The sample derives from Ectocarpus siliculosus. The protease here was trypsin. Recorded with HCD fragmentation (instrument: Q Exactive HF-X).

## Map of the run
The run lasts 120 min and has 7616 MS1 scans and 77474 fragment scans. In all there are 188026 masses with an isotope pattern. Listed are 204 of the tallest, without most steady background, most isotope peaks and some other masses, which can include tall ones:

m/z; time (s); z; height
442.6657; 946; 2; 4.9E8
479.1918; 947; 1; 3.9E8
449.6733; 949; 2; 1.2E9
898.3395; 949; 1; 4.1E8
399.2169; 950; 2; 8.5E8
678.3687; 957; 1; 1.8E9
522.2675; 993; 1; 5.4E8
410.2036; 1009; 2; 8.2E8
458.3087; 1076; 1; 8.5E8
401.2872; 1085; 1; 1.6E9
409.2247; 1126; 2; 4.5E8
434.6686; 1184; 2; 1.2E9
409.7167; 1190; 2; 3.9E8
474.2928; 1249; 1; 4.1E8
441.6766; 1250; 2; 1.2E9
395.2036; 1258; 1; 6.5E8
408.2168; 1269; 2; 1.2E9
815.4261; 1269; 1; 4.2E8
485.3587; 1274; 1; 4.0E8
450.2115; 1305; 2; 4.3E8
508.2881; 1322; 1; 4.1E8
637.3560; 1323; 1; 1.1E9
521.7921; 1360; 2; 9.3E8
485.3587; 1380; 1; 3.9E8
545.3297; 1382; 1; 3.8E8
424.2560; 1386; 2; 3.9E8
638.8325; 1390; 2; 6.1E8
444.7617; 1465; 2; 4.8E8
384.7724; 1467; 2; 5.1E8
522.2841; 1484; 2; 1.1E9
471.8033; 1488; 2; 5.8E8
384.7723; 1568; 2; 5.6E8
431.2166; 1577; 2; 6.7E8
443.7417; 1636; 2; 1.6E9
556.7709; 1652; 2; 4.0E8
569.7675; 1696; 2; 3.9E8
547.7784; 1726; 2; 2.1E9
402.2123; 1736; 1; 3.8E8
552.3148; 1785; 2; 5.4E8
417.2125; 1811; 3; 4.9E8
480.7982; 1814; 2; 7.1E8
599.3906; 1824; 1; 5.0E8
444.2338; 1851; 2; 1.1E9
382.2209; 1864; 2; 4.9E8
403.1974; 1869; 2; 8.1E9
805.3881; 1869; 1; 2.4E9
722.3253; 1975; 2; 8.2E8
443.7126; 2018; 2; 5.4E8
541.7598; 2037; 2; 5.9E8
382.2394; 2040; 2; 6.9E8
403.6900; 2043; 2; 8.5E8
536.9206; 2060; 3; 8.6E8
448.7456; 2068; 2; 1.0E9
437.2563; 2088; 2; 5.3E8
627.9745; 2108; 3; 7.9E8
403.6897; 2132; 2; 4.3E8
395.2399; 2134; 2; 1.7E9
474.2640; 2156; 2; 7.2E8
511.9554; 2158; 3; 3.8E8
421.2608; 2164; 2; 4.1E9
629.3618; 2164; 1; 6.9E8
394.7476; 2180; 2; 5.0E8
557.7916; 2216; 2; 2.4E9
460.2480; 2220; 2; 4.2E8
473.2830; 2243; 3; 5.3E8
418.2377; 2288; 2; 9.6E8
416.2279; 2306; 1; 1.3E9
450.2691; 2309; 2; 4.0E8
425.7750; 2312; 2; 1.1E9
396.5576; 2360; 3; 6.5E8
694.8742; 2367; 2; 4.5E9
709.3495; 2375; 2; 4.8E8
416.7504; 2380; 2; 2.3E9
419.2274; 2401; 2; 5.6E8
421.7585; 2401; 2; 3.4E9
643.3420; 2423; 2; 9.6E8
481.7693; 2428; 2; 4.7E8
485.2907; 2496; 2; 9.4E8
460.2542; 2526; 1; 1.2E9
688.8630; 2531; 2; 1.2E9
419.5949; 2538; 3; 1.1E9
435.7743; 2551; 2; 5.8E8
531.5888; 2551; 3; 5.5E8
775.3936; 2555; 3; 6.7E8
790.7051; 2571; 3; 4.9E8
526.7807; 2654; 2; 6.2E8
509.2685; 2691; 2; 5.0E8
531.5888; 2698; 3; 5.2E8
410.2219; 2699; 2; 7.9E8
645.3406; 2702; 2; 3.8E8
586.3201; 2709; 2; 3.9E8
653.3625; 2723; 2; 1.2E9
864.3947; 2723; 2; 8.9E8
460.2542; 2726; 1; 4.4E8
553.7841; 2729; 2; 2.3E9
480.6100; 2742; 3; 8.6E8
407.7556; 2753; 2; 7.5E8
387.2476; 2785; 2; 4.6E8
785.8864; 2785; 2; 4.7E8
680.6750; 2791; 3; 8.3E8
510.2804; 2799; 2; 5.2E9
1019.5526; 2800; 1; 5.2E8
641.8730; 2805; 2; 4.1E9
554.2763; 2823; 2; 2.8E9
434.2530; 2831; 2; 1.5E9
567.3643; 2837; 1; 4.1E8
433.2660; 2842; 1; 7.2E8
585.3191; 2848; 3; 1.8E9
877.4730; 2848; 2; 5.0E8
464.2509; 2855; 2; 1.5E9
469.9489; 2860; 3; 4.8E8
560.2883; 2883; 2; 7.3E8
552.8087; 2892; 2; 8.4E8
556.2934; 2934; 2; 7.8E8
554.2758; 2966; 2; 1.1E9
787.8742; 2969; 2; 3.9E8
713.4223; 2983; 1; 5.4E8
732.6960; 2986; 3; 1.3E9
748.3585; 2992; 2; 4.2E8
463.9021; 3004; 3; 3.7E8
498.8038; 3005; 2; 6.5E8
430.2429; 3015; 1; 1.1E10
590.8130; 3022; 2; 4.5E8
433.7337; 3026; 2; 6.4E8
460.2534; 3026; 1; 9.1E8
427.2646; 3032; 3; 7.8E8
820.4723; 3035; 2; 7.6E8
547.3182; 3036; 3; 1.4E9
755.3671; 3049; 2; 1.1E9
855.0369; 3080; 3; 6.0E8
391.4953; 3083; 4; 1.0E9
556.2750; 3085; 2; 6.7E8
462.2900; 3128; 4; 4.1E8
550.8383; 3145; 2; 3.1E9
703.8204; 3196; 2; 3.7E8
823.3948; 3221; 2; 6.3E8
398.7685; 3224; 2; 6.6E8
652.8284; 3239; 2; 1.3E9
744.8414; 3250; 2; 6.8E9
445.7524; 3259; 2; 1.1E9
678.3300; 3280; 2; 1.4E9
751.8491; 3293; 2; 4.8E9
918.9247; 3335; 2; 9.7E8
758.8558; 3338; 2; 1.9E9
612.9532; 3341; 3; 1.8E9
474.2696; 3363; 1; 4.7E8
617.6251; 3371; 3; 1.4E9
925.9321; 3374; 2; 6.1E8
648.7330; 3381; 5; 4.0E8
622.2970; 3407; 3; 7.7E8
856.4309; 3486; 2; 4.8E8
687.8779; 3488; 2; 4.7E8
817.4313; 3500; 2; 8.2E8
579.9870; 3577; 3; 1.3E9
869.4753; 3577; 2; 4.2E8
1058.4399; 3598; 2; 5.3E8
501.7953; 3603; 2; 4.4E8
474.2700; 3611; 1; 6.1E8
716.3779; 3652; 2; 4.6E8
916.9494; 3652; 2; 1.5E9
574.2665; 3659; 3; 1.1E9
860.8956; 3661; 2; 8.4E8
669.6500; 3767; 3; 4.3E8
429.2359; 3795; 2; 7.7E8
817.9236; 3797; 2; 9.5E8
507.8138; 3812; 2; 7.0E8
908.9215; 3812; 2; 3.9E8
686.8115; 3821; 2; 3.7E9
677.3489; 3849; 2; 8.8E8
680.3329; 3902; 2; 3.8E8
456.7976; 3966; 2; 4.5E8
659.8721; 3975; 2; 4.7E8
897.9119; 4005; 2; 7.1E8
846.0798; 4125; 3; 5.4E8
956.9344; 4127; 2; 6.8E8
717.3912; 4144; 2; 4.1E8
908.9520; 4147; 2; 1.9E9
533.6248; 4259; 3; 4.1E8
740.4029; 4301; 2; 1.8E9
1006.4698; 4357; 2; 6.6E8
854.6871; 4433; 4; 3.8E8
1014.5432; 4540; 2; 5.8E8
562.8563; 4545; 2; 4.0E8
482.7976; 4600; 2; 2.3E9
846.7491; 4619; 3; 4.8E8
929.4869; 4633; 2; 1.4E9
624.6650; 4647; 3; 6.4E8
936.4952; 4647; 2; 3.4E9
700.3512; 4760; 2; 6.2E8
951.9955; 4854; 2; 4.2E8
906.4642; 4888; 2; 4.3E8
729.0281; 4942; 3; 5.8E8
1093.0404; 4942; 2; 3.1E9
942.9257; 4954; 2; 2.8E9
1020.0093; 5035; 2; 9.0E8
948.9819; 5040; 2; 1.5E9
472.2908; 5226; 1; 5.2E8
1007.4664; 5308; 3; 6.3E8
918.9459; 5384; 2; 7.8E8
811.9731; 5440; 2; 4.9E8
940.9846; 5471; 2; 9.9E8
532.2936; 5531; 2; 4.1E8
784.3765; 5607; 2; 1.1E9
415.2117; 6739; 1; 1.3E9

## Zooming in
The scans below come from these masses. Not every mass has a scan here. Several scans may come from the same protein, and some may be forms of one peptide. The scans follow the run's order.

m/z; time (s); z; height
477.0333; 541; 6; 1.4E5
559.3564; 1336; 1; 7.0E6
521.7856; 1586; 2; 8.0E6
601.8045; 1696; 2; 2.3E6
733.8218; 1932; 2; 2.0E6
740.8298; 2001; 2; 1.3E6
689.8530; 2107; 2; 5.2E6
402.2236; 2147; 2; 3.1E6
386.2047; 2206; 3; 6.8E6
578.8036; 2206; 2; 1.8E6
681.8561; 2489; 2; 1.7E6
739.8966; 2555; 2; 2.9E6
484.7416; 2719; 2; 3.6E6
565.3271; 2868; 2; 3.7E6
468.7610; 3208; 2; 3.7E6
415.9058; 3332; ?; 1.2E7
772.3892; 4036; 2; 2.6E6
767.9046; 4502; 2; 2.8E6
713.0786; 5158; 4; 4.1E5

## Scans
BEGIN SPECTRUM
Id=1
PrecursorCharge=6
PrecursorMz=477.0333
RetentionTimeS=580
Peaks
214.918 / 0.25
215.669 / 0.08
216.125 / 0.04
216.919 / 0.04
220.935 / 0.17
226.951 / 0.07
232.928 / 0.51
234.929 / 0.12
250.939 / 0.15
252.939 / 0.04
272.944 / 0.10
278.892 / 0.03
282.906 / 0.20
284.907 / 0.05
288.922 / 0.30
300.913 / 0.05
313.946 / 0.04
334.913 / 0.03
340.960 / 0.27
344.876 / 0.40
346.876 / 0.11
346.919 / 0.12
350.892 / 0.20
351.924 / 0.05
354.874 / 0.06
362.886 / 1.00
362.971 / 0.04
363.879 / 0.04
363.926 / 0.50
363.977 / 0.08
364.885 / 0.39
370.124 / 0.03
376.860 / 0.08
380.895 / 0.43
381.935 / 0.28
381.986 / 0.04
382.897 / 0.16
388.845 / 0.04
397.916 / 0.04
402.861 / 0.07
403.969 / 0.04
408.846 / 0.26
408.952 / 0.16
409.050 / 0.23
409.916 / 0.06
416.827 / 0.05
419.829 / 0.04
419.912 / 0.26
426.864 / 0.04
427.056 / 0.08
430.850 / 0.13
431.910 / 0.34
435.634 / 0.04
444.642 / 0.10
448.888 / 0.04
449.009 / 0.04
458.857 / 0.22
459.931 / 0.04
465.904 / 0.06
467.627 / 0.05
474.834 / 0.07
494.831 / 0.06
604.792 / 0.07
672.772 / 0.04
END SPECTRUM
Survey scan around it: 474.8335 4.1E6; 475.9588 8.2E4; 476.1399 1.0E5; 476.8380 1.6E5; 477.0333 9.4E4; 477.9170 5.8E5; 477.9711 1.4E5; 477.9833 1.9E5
Peak labels: -
Call: none found

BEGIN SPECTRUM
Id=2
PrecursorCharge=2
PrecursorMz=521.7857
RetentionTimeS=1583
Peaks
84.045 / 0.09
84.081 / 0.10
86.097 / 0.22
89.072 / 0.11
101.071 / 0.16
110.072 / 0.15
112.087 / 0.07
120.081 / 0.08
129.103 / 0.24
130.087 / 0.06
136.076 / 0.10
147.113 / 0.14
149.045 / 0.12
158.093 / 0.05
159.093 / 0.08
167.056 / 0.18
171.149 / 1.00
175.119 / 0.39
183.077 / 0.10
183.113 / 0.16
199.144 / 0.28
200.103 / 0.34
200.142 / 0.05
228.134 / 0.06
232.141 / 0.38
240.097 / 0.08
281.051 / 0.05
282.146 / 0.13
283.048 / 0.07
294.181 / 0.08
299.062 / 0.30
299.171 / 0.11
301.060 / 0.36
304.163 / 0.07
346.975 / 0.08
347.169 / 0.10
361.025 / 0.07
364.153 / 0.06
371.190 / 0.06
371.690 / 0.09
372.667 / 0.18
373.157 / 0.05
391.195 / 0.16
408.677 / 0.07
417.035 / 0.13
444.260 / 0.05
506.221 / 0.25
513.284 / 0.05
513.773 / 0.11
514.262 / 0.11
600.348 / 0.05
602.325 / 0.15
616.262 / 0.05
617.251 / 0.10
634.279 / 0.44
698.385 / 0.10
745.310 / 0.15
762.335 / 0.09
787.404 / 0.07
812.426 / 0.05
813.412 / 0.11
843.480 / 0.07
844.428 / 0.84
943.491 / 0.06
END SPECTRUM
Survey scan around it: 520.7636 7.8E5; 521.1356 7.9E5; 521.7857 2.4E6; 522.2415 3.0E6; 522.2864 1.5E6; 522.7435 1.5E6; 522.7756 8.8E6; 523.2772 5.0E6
Peak labels:
y1 175.12
y2 304.16
y5 602.33
y7 787.40
y8 844.43
y9 943.49
b2 199.14
y1-NH3 158.09
a2 171.15
internal QGL 299.17
internal LQE 371.19
immonium E-H2O 84.05
immonium L/I 86.10
immonium Q 101.07
immonium R-NH3 112.09
Call: VVGGQGLQER 99%
Source protein: Decarboxylase family protein, lysine decarboxylase (Esi_0013_0133, D8LEB8)

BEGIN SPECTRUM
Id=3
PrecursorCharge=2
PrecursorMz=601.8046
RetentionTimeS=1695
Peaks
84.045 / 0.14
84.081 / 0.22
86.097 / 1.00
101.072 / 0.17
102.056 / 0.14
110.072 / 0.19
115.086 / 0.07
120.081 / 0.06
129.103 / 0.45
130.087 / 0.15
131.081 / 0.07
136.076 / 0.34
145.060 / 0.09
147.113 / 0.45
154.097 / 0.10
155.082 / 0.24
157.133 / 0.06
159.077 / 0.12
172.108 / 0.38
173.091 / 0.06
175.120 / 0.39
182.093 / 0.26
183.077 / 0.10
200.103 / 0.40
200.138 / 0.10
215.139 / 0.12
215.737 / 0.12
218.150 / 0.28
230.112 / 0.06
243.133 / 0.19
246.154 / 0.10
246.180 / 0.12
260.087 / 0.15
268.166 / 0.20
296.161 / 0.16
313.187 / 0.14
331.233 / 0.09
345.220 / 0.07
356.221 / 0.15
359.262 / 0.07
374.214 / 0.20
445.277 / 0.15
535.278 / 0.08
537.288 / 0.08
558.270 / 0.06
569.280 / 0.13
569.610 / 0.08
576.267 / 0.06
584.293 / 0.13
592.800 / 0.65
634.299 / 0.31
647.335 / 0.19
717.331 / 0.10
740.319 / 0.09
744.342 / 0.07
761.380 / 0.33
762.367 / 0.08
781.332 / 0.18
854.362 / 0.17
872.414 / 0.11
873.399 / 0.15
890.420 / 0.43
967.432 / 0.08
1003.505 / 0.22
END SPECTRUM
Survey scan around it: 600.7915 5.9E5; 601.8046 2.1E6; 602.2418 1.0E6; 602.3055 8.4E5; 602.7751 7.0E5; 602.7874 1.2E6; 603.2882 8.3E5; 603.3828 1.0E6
Peak labels:
y1 147.11
y2 218.15
y3 331.23
y4 445.28
y6 647.34
y7 761.38
y8 890.42
y9 1003.51
b2 200.10
b3 313.19
y1-H2O 129.10
y1-NH3 130.09
y2-H2O 200.14
y8-H2O 872.41
y8-NH3 873.40
b2-H2O 182.09
b2-NH3 183.08
b3-NH3 296.16
b7-H2O 740.32
b8-H2O 854.36
a1 101.07
a2 172.11
parent-H2O++ 592.80
internal IE-CO 215.14
internal IE 243.13
immonium E-H2O 84.05
immonium K-NH3 84.08
immonium L/I 86.10
immonium E 102.06
Call: QAIENSDNLAK 99%
Source protein: FCP1 homology domain-containing protein (Esi_0146_0063, D7FKN5)

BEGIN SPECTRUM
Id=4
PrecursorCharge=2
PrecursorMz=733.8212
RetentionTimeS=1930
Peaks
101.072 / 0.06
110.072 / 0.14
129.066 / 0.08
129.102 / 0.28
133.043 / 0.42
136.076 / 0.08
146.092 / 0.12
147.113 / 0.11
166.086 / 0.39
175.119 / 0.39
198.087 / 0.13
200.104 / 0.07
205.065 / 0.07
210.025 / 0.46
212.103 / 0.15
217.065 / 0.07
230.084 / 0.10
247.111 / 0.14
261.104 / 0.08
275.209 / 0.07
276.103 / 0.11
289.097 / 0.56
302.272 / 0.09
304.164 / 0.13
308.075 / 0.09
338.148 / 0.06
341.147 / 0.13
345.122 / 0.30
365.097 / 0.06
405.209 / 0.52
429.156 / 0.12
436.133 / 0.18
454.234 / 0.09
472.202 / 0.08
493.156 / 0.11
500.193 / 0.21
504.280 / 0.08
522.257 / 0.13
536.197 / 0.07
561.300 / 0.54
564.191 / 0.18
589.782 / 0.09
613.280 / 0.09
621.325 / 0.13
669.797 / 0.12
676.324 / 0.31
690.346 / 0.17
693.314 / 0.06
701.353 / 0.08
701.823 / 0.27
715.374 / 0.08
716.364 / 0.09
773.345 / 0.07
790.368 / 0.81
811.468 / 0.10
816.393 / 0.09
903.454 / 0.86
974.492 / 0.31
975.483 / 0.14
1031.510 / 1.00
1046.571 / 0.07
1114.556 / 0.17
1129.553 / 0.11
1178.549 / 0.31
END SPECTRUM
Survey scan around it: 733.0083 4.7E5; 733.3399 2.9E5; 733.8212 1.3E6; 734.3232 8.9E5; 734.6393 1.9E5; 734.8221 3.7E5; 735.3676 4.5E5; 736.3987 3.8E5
Peak labels:
y1 175.12
y2 304.16
y3 405.21
y4 504.28
y5 561.30
y6 676.32
y7 790.37
y8 903.45
y9 974.49
y10 1031.51
y11 1178.55
y11++ 589.78
y12++ 669.80
b2 129.07
b3 289.10
b4 436.13
b5 493.16
b6 564.19
y7-NH3 773.35
y11-CH4SO 1114.56
b5-CH4SO 429.16
b6-CH4SO 500.19
b7-CH4SO 613.28
a2 101.07
a3 261.10
a6 536.20
parent-CH4SO++ 701.82
internal M(ox)G 205.07
internal M(ox)GA 276.10
internal C(cam)M(ox) 308.08
internal GC(cam)M(ox) 365.10
immonium C(cam) 133.04
Call: AGC(cam)M(ox)GALNDGVTER 99%
Source protein: Decarboxylase family protein, lysine decarboxylase (Esi_0013_0133, D8LEB8)

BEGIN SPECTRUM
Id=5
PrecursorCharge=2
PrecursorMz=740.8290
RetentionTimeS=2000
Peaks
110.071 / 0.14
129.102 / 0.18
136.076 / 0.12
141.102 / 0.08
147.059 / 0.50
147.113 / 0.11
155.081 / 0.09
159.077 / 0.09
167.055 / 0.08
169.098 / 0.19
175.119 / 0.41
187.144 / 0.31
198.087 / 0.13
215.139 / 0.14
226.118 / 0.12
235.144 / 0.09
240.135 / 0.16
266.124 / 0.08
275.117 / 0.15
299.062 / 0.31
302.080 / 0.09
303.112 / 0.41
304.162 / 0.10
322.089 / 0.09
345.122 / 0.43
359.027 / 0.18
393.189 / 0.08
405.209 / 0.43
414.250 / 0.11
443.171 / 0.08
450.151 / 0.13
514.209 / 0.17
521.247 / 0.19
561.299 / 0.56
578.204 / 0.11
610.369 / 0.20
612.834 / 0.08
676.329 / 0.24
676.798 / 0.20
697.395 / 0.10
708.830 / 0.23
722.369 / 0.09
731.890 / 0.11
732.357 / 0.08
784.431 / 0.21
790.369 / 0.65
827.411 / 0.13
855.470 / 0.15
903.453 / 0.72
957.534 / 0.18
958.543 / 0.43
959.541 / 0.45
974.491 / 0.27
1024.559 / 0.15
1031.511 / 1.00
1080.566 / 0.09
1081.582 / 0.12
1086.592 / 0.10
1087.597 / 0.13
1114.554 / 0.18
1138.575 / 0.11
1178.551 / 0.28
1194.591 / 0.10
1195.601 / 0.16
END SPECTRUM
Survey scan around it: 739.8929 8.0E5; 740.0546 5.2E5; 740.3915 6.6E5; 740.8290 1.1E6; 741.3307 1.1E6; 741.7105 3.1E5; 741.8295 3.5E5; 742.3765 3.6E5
Compared with scan 4, this peptide measures about 14.02 Da heavier. Recurring here: that scan's y3, y5, y6, y7, y8, y9, y10 and y11. Shifted by that mass, divided by the ion's charge: that scan's b3 to 303.11, b4 to 450.15, b6 to 578.20, y12++ to 676.80.
Peak labels:
y1 175.12
y2 304.16
y3 405.21
y5 561.30
y6 676.33
y7 790.37
y8 903.45
y9 974.49
y10 1031.51
y11 1178.55
y12++ 676.80
b3 303.11
b4 450.15
b6 578.20
y11-CH4SO 1114.55
b5-CH4SO 443.17
b6-CH4SO 514.21
a3 275.12
parent-CH4SO++ 708.83
internal C(pam)M(ox) 322.09
Call: AGC(pam)M(ox)GALNDGVTER 90%
Source protein: Decarboxylase family protein, lysine decarboxylase (Esi_0013_0133, D8LEB8)

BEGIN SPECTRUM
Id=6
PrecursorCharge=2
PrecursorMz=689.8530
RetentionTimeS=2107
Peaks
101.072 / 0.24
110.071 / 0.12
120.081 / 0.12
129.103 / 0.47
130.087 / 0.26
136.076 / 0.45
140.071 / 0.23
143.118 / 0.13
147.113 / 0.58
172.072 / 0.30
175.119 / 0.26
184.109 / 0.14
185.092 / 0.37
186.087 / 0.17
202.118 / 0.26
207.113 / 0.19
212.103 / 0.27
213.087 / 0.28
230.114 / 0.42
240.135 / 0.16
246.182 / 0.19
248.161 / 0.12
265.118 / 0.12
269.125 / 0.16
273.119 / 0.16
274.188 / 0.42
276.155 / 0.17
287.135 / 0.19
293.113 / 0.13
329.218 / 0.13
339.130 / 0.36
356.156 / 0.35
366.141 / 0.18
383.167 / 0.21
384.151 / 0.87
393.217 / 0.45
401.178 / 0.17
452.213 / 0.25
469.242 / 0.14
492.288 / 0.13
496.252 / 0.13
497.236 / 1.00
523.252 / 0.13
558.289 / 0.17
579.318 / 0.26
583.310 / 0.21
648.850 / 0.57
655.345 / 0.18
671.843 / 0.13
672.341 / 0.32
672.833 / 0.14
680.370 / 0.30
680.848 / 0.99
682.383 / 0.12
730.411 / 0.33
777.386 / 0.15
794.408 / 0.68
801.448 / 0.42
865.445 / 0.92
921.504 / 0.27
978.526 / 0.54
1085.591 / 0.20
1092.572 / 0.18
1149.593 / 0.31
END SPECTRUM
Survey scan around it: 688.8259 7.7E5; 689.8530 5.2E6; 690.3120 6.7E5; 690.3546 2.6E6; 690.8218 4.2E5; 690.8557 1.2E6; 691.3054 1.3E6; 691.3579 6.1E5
Peak labels:
y1 147.11
y2 246.18
y3 393.22
y4 492.29
y5 579.32
y6 680.37
y7 794.41
y8 865.45
y9 978.53
y10 1092.57
y11 1149.59
b2 230.11
b3 287.14
b4 401.18
y1-H2O 129.10
y1-NH3 130.09
y3-CH4SO 329.22
y7-CH4SO 730.41
y7-NH3 777.39
y8-CH4SO 801.45
y11-CH4SO 1085.59
b2-H2O 212.10
b2-NH3 213.09
b3-H2O 269.13
b4-H2O 383.17
b4-NH3 384.15
b5-H2O 496.25
b5-NH3 497.24
a1 101.07
a2 202.12
parent-H2O++ 680.85
internal GN 172.07
internal AN 186.09
internal TGN 273.12
Call: QTGNLANTSVM(ox)VK 99%
Source protein: Carotenoid oxygenase (Esi_0023_0168, D8LJ08)

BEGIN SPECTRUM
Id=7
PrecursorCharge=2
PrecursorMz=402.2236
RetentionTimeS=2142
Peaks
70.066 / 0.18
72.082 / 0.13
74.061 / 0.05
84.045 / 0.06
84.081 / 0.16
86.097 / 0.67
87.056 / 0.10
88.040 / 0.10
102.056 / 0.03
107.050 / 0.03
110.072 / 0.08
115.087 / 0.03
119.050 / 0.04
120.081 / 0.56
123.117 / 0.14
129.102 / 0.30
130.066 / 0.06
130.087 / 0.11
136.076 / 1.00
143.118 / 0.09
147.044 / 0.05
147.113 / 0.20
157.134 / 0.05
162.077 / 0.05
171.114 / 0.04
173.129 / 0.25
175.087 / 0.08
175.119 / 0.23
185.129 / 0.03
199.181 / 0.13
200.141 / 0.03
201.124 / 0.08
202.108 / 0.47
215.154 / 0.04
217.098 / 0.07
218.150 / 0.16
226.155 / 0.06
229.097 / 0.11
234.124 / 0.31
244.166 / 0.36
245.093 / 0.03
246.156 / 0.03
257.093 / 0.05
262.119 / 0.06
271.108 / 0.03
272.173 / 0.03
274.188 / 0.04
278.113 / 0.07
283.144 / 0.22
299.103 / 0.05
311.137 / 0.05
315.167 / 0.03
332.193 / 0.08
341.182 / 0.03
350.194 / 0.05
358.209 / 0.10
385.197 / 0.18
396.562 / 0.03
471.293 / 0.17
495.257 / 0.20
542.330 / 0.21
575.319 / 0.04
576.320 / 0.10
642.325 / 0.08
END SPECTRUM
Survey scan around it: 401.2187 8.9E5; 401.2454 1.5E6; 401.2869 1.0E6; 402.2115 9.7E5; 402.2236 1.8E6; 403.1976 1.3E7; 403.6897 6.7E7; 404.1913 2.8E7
Peak labels:
y1 147.11
y2 244.17
y3 358.21
y4 471.29
y5 542.33
b2 262.12
y1-H2O 129.10
y1-NH3 130.09
y2-H2O 226.16
y3-NH3 341.18
b2-NH3 245.09
a1 87.06
a2 234.12
immonium P 70.07
immonium K-NH3 84.08
immonium L/I 86.10
immonium F 120.08
Call: NFALNPK 99%
Source protein: FCP1 homology domain-containing protein (Esi_0146_0063, D7FKN5)

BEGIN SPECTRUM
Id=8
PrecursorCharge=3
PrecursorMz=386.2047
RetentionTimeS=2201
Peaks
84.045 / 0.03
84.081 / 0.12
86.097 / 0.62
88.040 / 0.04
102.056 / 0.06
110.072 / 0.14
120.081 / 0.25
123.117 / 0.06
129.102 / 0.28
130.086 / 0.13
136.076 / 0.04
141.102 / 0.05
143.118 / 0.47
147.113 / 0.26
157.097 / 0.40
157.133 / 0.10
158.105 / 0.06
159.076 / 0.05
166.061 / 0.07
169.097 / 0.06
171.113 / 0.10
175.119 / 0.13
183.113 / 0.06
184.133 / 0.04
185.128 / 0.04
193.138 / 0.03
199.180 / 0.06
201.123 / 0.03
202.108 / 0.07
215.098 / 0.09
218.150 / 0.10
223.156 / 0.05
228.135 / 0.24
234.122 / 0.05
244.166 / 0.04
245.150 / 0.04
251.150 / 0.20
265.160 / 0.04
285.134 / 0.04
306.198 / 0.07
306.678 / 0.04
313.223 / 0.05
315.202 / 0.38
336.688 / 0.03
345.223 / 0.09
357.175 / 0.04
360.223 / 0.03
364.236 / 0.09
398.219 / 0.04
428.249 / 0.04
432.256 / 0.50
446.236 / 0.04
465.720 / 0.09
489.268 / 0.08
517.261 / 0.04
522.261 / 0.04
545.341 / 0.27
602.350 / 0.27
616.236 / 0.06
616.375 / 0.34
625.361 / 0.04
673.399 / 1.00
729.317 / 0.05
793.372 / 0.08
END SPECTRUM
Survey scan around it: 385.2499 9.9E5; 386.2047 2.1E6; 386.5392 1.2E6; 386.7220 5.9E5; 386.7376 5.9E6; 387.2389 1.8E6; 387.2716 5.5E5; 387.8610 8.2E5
Peak labels:
y1 147.11
y2 218.15
y3 315.20
y3++ 158.11
y5 517.26
y7 793.37
y8++ 465.72
y9++ 522.26
b3 364.24
y1-H2O 129.10
y1-NH3 130.09
y2-NH3 201.12
a2 199.18
internal LHF 398.22
immonium E-H2O 84.05
immonium K-NH3 84.08
immonium L/I 86.10
immonium D 88.04
immonium E 102.06
immonium H 110.07
immonium F 120.08
Call: LLHFESDPAK 99%
Source protein: Decarboxylase family protein, lysine decarboxylase (Esi_0013_0133, D8LEB8)

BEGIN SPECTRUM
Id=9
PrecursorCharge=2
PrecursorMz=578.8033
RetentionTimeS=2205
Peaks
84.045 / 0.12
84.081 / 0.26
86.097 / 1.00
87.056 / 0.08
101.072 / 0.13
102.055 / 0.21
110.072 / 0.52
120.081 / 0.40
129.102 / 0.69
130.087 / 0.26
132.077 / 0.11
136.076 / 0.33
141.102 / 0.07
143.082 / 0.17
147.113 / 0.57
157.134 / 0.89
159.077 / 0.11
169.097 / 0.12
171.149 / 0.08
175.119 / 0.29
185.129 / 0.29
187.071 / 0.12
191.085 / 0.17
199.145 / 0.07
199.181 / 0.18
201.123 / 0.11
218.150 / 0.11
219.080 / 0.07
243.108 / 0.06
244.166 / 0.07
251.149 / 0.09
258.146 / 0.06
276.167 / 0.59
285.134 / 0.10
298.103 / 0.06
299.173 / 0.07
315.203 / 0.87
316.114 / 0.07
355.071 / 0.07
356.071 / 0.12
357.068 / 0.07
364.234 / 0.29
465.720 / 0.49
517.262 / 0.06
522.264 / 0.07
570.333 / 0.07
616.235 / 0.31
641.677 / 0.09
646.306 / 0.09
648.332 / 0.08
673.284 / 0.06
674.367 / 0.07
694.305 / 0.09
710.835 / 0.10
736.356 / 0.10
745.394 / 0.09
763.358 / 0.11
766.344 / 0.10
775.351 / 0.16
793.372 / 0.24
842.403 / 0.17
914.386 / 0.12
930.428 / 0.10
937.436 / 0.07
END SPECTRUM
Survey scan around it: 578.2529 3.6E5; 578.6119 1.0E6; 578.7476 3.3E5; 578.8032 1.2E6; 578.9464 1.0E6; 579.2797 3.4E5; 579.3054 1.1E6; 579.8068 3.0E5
Same neutral mass as scan 8, in a different charge state and at about the same time. Shared peaks include scan 8's b3, y1, y2, y3, y5, y7, y8++ and y9++.
Peak labels:
y1 147.11
y2 218.15
y3 315.20
y5 517.26
y6 646.31
y7 793.37
y8 930.43
y8++ 465.72
y9++ 522.26
b3 364.23
b7 842.40
y1-H2O 129.10
y1-NH3 130.09
y2-NH3 201.12
a2 199.18
internal PA-CO 141.10
internal PA 169.10
internal LH 251.15
internal HF 285.13
immonium E-H2O 84.05
immonium K-NH3 84.08
immonium L/I 86.10
immonium E 102.06
immonium H 110.07
immonium F 120.08
Call: LLHFESDPAK 99%
Source protein: Decarboxylase family protein, lysine decarboxylase (Esi_0013_0133, D8LEB8)

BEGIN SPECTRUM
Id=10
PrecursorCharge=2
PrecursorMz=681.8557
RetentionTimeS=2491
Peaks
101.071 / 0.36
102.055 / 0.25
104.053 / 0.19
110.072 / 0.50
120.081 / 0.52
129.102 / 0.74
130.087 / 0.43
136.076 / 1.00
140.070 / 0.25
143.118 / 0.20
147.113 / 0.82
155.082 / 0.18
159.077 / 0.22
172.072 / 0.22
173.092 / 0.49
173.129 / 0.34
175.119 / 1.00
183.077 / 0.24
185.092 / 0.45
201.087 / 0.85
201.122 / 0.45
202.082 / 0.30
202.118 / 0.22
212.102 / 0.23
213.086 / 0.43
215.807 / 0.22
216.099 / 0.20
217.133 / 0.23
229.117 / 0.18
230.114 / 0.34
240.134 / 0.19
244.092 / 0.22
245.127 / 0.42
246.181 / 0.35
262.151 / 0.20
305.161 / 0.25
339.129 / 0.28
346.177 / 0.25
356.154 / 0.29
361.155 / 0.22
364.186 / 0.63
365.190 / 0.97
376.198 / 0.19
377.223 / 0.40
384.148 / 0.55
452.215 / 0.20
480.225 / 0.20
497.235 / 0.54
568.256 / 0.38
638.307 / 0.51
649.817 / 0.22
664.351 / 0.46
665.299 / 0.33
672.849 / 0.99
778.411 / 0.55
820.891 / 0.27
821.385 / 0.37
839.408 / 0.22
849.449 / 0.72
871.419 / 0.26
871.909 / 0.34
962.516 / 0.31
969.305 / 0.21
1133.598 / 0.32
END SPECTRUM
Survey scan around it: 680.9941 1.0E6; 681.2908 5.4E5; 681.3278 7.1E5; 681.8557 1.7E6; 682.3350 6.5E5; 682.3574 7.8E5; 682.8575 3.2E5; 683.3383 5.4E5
Relative to scan 6, this peptide measures about 15.99 Da lighter. Recurring here: that scan's b2, y1 and y2. Moved by the same mass: scan 6's y3 to 377.22, y7 to 778.41, y8 to 849.45, y11 to 1133.60.
Peak labels:
y1 147.11
y2 246.18
y3 377.22
y7 778.41
y8 849.45
y11 1133.60
b2 230.11
y1-H2O 129.10
y1-NH3 130.09
b2-H2O 212.10
b2-NH3 213.09
b4-NH3 384.15
b5-NH3 497.24
a1 101.07
a2 202.12
parent-H2O++ 672.85
immonium M 104.05
Call: QTGNLANTSVMVK 99%
Source protein: Carotenoid oxygenase (Esi_0023_0168, D8LJ08)

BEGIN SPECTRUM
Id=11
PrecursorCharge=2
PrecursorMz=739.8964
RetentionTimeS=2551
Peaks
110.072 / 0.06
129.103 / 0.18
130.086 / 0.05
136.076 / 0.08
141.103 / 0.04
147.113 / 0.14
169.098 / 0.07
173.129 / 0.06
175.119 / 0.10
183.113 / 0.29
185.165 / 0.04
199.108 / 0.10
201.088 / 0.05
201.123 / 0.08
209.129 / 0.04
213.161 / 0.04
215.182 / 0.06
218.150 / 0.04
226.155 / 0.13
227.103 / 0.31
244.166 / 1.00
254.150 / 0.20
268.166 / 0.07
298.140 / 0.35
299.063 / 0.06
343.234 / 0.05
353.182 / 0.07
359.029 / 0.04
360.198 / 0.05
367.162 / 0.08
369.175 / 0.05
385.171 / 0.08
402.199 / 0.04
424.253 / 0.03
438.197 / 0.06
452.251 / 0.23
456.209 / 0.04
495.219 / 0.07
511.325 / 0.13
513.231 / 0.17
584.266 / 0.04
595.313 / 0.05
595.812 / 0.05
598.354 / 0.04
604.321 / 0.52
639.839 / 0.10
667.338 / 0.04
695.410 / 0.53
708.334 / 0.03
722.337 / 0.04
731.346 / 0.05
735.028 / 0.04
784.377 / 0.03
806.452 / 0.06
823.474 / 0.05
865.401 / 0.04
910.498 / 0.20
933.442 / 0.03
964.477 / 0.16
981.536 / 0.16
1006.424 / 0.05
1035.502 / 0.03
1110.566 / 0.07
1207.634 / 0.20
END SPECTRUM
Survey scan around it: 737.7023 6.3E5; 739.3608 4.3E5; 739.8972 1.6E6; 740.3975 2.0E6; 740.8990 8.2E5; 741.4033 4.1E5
Peak labels:
y1 147.11
y2 244.17
y3 343.23
y5 511.33
y6 598.35
y7 695.41
y8 823.47
y9 910.50
y10 981.54
y12 1207.63
y12++ 604.32
y13++ 639.84
b2 201.12
y1-H2O 129.10
y1-NH3 130.09
y2-H2O 226.16
y12-H2O++ 595.31
y12-NH3++ 595.81
b2-H2O 183.11
b3-H2O 254.15
a2 173.13
internal AP-CO 141.10
internal AP 169.10
internal PE-CO 199.11
internal EA 201.09
internal PE 227.10
internal PAV 268.17
internal APE 298.14
internal PSPA 353.18
internal APEA 369.18
internal SAPE 385.17
internal PSPAV 452.25
internal PEASQ 513.23
Call: LSAPEASQPSPAVPK 99%
Source protein: Uncharacterized protein (Esi_0056_0127, D8LQ27)

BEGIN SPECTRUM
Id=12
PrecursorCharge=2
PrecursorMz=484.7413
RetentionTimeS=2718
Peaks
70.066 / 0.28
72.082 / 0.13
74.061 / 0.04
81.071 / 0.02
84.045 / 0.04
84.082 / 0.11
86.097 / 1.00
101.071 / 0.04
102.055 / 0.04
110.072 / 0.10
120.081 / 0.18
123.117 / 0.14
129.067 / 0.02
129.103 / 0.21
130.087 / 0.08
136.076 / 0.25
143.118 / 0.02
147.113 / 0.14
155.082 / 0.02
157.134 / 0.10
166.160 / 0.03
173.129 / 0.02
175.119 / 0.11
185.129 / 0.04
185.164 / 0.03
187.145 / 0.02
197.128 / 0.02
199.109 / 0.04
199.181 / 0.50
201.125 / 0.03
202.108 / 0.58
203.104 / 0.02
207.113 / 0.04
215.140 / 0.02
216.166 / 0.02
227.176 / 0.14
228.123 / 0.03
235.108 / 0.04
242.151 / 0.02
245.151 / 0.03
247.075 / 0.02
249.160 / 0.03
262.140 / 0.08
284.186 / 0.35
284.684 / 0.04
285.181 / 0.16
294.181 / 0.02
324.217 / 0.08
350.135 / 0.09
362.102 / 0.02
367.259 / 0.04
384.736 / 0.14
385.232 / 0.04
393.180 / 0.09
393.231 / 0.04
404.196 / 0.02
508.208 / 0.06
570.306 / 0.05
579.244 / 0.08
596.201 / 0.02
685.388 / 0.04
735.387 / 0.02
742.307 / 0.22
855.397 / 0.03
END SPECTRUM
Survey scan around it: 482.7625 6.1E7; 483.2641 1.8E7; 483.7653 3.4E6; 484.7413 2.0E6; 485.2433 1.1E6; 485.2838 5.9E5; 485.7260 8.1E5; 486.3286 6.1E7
Peak labels:
y1 147.11
y2 262.14
y3 393.18
y4 508.21
y5 579.24
y6 742.31
y7 855.40
b2 227.18
y1-H2O 129.10
y1-NH3 130.09
a2 199.18
internal YA-CO 207.11
internal YA 235.11
internal DM 247.08
internal YAD 350.14
internal DMD 362.10
immonium K-NH3 84.08
immonium L/I 86.10
immonium Y 136.08
Call: LLYADMDK 99%
Source protein: Decarboxylase family protein, lysine decarboxylase (Esi_0013_0133, D8LEB8)

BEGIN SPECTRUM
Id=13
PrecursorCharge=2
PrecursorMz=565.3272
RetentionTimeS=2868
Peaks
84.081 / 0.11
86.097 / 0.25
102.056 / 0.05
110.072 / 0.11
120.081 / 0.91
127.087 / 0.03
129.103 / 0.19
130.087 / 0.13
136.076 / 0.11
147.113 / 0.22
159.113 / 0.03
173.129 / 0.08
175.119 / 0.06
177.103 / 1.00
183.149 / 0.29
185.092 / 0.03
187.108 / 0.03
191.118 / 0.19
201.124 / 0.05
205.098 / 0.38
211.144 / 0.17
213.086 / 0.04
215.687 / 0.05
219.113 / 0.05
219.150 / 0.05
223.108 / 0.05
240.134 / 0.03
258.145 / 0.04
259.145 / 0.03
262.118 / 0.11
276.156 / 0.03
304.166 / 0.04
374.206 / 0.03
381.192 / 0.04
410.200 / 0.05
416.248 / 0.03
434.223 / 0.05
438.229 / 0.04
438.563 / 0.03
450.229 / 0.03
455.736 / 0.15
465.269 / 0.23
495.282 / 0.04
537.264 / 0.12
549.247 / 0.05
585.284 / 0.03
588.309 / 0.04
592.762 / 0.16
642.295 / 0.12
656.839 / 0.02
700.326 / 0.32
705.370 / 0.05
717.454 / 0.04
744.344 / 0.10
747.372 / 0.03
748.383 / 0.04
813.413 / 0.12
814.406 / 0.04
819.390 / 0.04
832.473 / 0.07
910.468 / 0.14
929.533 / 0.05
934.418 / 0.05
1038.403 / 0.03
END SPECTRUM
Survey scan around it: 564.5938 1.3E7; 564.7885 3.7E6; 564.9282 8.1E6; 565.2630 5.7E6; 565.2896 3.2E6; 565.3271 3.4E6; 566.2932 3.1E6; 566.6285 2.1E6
Peak labels:
y1 147.11
y7 717.45
y8 832.47
y9 929.53
y9++ 465.27
b2 201.12
y1-H2O 129.10
y1-NH3 130.09
a2 173.13
immonium K-NH3 84.08
immonium L/I 86.10
Call: LSPDGTTLVVK 80%
Source protein: Uncharacterized protein (Esi_0056_0127, D8LQ27), if the peptide is right

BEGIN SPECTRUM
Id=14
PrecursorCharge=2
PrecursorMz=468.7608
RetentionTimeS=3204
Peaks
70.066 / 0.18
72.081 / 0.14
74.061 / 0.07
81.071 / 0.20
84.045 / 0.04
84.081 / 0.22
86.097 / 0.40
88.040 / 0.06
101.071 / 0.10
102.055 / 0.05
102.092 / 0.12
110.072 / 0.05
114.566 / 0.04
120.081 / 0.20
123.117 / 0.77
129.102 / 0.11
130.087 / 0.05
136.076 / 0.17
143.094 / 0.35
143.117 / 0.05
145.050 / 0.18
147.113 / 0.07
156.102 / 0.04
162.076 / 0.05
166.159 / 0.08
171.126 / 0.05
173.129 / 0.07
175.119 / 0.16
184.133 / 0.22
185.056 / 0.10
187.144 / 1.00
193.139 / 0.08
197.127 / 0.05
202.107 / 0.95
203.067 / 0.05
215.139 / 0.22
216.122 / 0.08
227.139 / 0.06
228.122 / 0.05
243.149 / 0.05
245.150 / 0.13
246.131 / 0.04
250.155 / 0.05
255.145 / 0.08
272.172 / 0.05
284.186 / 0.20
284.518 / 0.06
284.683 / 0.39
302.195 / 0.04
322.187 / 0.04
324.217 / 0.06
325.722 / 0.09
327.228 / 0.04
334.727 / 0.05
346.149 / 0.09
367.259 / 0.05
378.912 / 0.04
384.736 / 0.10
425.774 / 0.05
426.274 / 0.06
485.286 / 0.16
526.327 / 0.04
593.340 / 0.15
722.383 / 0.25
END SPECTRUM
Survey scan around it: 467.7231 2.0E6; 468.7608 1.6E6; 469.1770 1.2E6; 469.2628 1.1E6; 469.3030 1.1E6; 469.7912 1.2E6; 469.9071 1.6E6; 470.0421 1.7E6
Peak labels:
y1 175.12
y2 322.19
y5 593.34
y6 722.38
b2 215.14
b2-H2O 197.13
a1 74.06
a2 187.14
immonium E-H2O 84.05
immonium L/I 86.10
immonium E 102.06
immonium F 120.08
Call: TLEGTLFR 98%
Source protein: Carotenoid oxygenase (Esi_0023_0168, D8LJ08)

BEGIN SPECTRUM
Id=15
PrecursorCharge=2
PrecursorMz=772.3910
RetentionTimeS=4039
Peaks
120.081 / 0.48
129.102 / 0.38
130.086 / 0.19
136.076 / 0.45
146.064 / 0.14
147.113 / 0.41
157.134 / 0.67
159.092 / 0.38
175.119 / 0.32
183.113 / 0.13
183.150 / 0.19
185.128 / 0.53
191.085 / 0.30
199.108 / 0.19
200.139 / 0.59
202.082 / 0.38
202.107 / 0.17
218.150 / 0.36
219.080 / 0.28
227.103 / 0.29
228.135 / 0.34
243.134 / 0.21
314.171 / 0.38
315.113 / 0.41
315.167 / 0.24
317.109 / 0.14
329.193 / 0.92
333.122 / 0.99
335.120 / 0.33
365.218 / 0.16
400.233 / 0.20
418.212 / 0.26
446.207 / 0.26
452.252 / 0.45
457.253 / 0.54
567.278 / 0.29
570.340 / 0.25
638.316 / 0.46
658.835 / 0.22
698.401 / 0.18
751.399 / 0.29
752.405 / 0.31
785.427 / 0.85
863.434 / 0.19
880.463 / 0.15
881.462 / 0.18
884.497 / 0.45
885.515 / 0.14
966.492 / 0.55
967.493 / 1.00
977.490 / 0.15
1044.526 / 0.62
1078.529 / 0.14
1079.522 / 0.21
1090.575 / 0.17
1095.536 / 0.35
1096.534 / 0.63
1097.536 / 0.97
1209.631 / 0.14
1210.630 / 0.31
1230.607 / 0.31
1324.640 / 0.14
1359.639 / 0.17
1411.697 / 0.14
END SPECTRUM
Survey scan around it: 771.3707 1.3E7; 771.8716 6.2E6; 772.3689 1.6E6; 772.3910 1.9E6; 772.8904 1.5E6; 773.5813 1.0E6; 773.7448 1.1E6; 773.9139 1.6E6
Peak labels:
y1 175.12
y3 329.19
y4 400.23
y5 457.25
y6 570.34
y7 698.40
y8 785.43
y9 884.50
y10 1044.53
y11 1230.61
y12 1359.64
b2 185.13
b3 314.17
a2 157.13
internal VSQ 315.17
immonium W 159.09
Call: AIEWC(cam)VSQLGAPGR 99%
Source protein: Decarboxylase family protein, lysine decarboxylase (Esi_0013_0133, D8LEB8)
Probably co-isolated: MSNLESQLADSFAK, 2+, precursor 770.87. Ions: y1 147.11, y2 218.15, b2 219.08, b3 333.12, y3 365.22, b4 446.21, y4 452.25, y5 567.28, y6 638.32, y7 751.40, y9 966.49, y10 1095.54

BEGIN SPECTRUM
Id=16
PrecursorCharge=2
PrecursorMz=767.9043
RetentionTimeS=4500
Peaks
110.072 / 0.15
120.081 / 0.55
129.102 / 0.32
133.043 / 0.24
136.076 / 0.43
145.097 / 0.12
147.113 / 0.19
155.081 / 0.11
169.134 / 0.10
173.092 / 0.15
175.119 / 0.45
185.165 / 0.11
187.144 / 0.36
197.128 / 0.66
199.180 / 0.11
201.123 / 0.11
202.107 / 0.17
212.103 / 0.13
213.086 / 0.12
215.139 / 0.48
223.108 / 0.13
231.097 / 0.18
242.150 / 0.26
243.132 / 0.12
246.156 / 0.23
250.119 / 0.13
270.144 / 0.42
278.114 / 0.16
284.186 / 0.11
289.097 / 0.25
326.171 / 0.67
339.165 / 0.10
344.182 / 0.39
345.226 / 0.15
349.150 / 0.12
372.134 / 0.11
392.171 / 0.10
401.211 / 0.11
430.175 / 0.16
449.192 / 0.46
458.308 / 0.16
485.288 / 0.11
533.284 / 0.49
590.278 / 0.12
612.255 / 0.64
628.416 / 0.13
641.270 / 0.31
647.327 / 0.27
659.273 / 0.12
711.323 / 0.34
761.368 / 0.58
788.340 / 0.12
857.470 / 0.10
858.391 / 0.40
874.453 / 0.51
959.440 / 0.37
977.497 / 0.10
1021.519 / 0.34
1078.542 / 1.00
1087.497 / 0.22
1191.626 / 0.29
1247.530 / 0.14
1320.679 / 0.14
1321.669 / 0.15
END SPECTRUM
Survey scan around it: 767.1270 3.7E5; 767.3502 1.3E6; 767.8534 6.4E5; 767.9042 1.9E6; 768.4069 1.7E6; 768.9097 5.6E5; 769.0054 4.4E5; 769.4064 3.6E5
Peak labels:
y1 175.12
y4 533.28
y5 647.33
y6 761.37
y7 874.45
y8 1021.52
y9 1078.54
y10 1191.63
y11 1320.68
b2 215.14
b3 344.18
b2-H2O 197.13
b3-H2O 326.17
a2 187.14
internal NP 212.10
internal TE-H2O 213.09
internal TE 231.10
internal EL 243.13
immonium F 120.08
Call: LTELGFLNNPNFR 99%
Source protein: FCP1 homology domain-containing protein (Esi_0146_0063, D7FKN5)

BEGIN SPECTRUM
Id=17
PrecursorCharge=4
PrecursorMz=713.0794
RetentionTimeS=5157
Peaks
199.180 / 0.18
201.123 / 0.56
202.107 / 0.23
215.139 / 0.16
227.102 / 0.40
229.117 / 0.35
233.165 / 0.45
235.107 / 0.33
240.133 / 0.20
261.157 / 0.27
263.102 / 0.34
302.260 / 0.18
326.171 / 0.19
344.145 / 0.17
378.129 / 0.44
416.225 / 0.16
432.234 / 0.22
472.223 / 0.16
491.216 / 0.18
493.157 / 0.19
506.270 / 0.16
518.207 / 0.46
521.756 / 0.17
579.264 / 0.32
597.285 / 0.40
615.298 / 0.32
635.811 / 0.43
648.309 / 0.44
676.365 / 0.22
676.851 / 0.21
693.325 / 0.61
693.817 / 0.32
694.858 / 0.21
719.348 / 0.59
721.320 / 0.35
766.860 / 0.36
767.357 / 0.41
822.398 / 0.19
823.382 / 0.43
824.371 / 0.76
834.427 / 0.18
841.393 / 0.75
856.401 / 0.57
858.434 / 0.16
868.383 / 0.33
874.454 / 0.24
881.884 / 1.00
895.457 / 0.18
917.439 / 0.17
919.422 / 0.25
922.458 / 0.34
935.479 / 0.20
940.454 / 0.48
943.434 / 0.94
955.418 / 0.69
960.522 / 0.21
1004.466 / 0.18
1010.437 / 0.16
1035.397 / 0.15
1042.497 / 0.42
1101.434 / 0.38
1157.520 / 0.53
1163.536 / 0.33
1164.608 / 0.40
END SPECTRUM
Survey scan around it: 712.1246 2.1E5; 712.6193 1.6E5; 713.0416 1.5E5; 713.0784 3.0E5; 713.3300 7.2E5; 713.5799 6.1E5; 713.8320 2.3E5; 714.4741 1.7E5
Peak labels:
y3 432.23
y5 648.31
y6 719.35
y7 856.40
y8 943.43
y8++ 472.22
y9 1042.50
y9++ 521.76
y10 1157.52
y10++ 579.26
y11++ 635.81
y12++ 693.33
y13++ 766.86
y14++ 824.37
y15++ 881.88
y16++ 955.42
b5 615.30
b7 841.39
b8 940.45
b2-H2O 240.13
b5-H2O 597.29
b7-H2O 823.38
b8-H2O 922.46
internal DL-CO 201.12
internal PE 227.10
internal DL 229.12
internal FD-CO 235.11
internal FD 263.10
internal DLP 326.17
internal DLD 344.15
internal FDD 378.13
internal EVFD 491.22
internal DDFD 493.16
y13++ iso1 767.36
Call: EKEDLPEVFDDFDLDVSHASEAWR 99%
Source protein: FCP1 homology domain-containing protein (Esi_0146_0063, D7FKN5)

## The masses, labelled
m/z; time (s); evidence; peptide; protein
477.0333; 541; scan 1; unknown; -
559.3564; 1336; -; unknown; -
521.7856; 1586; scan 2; VVGGQGLQER; Decarboxylase family protein, lysine decarboxylase (D8LEB8)
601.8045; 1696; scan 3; QAIENSDNLAK; FCP1 homology domain-containing protein (D7FKN5)
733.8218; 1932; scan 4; AGC(cam)M(ox)GALNDGVTER; Decarboxylase family protein, lysine decarboxylase (D8LEB8)
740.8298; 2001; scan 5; AGC(pam)M(ox)GALNDGVTER; Decarboxylase family protein, lysine decarboxylase (D8LEB8)
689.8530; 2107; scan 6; QTGNLANTSVM(ox)VK; Carotenoid oxygenase (D8LJ08)
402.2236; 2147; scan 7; NFALNPK; FCP1 homology domain-containing protein (D7FKN5)
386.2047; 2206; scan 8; LLHFESDPAK; Decarboxylase family protein, lysine decarboxylase (D8LEB8)
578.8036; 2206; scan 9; LLHFESDPAK; Decarboxylase family protein, lysine decarboxylase (D8LEB8)
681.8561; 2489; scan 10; QTGNLANTSVMVK; Carotenoid oxygenase (D8LJ08)
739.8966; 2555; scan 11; LSAPEASQPSPAVPK; Uncharacterized protein (D8LQ27)
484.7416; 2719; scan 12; LLYADMDK; Decarboxylase family protein, lysine decarboxylase (D8LEB8)
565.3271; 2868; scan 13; LSPDGTTLVVK (uncertain); Uncharacterized protein (D8LQ27), if the peptide is right
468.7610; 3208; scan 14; TLEGTLFR; Carotenoid oxygenase (D8LJ08)
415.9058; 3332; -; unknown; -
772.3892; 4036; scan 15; AIEWC(cam)VSQLGAPGR; Decarboxylase family protein, lysine decarboxylase (D8LEB8)
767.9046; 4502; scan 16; LTELGFLNNPNFR; FCP1 homology domain-containing protein (D7FKN5)
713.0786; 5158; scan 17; EKEDLPEVFDDFDLDVSHASEAWR; FCP1 homology domain-containing protein (D7FKN5)

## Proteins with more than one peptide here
- Scans 2, 4, 5, 8, 9, 12 and 15: 5 peptides of Decarboxylase family protein, lysine decarboxylase (Esi_0013_0133, D8LEB8). These scans cover residues 50-63, 90-99 and 163-194 of its 245 residues.
- Scans 3, 7, 16 and 17: 4 peptides of FCP1 homology domain-containing protein (Esi_0146_0063, D7FKN5). These scans cover residues 64-98, 173-185 and 239-245 of its 305 residues.
- Scans 6, 10 and 14: 2 peptides of Carotenoid oxygenase (Esi_0023_0168, D8LJ08). These scans cover residues 101-108 and 184-196 of its 556 residues.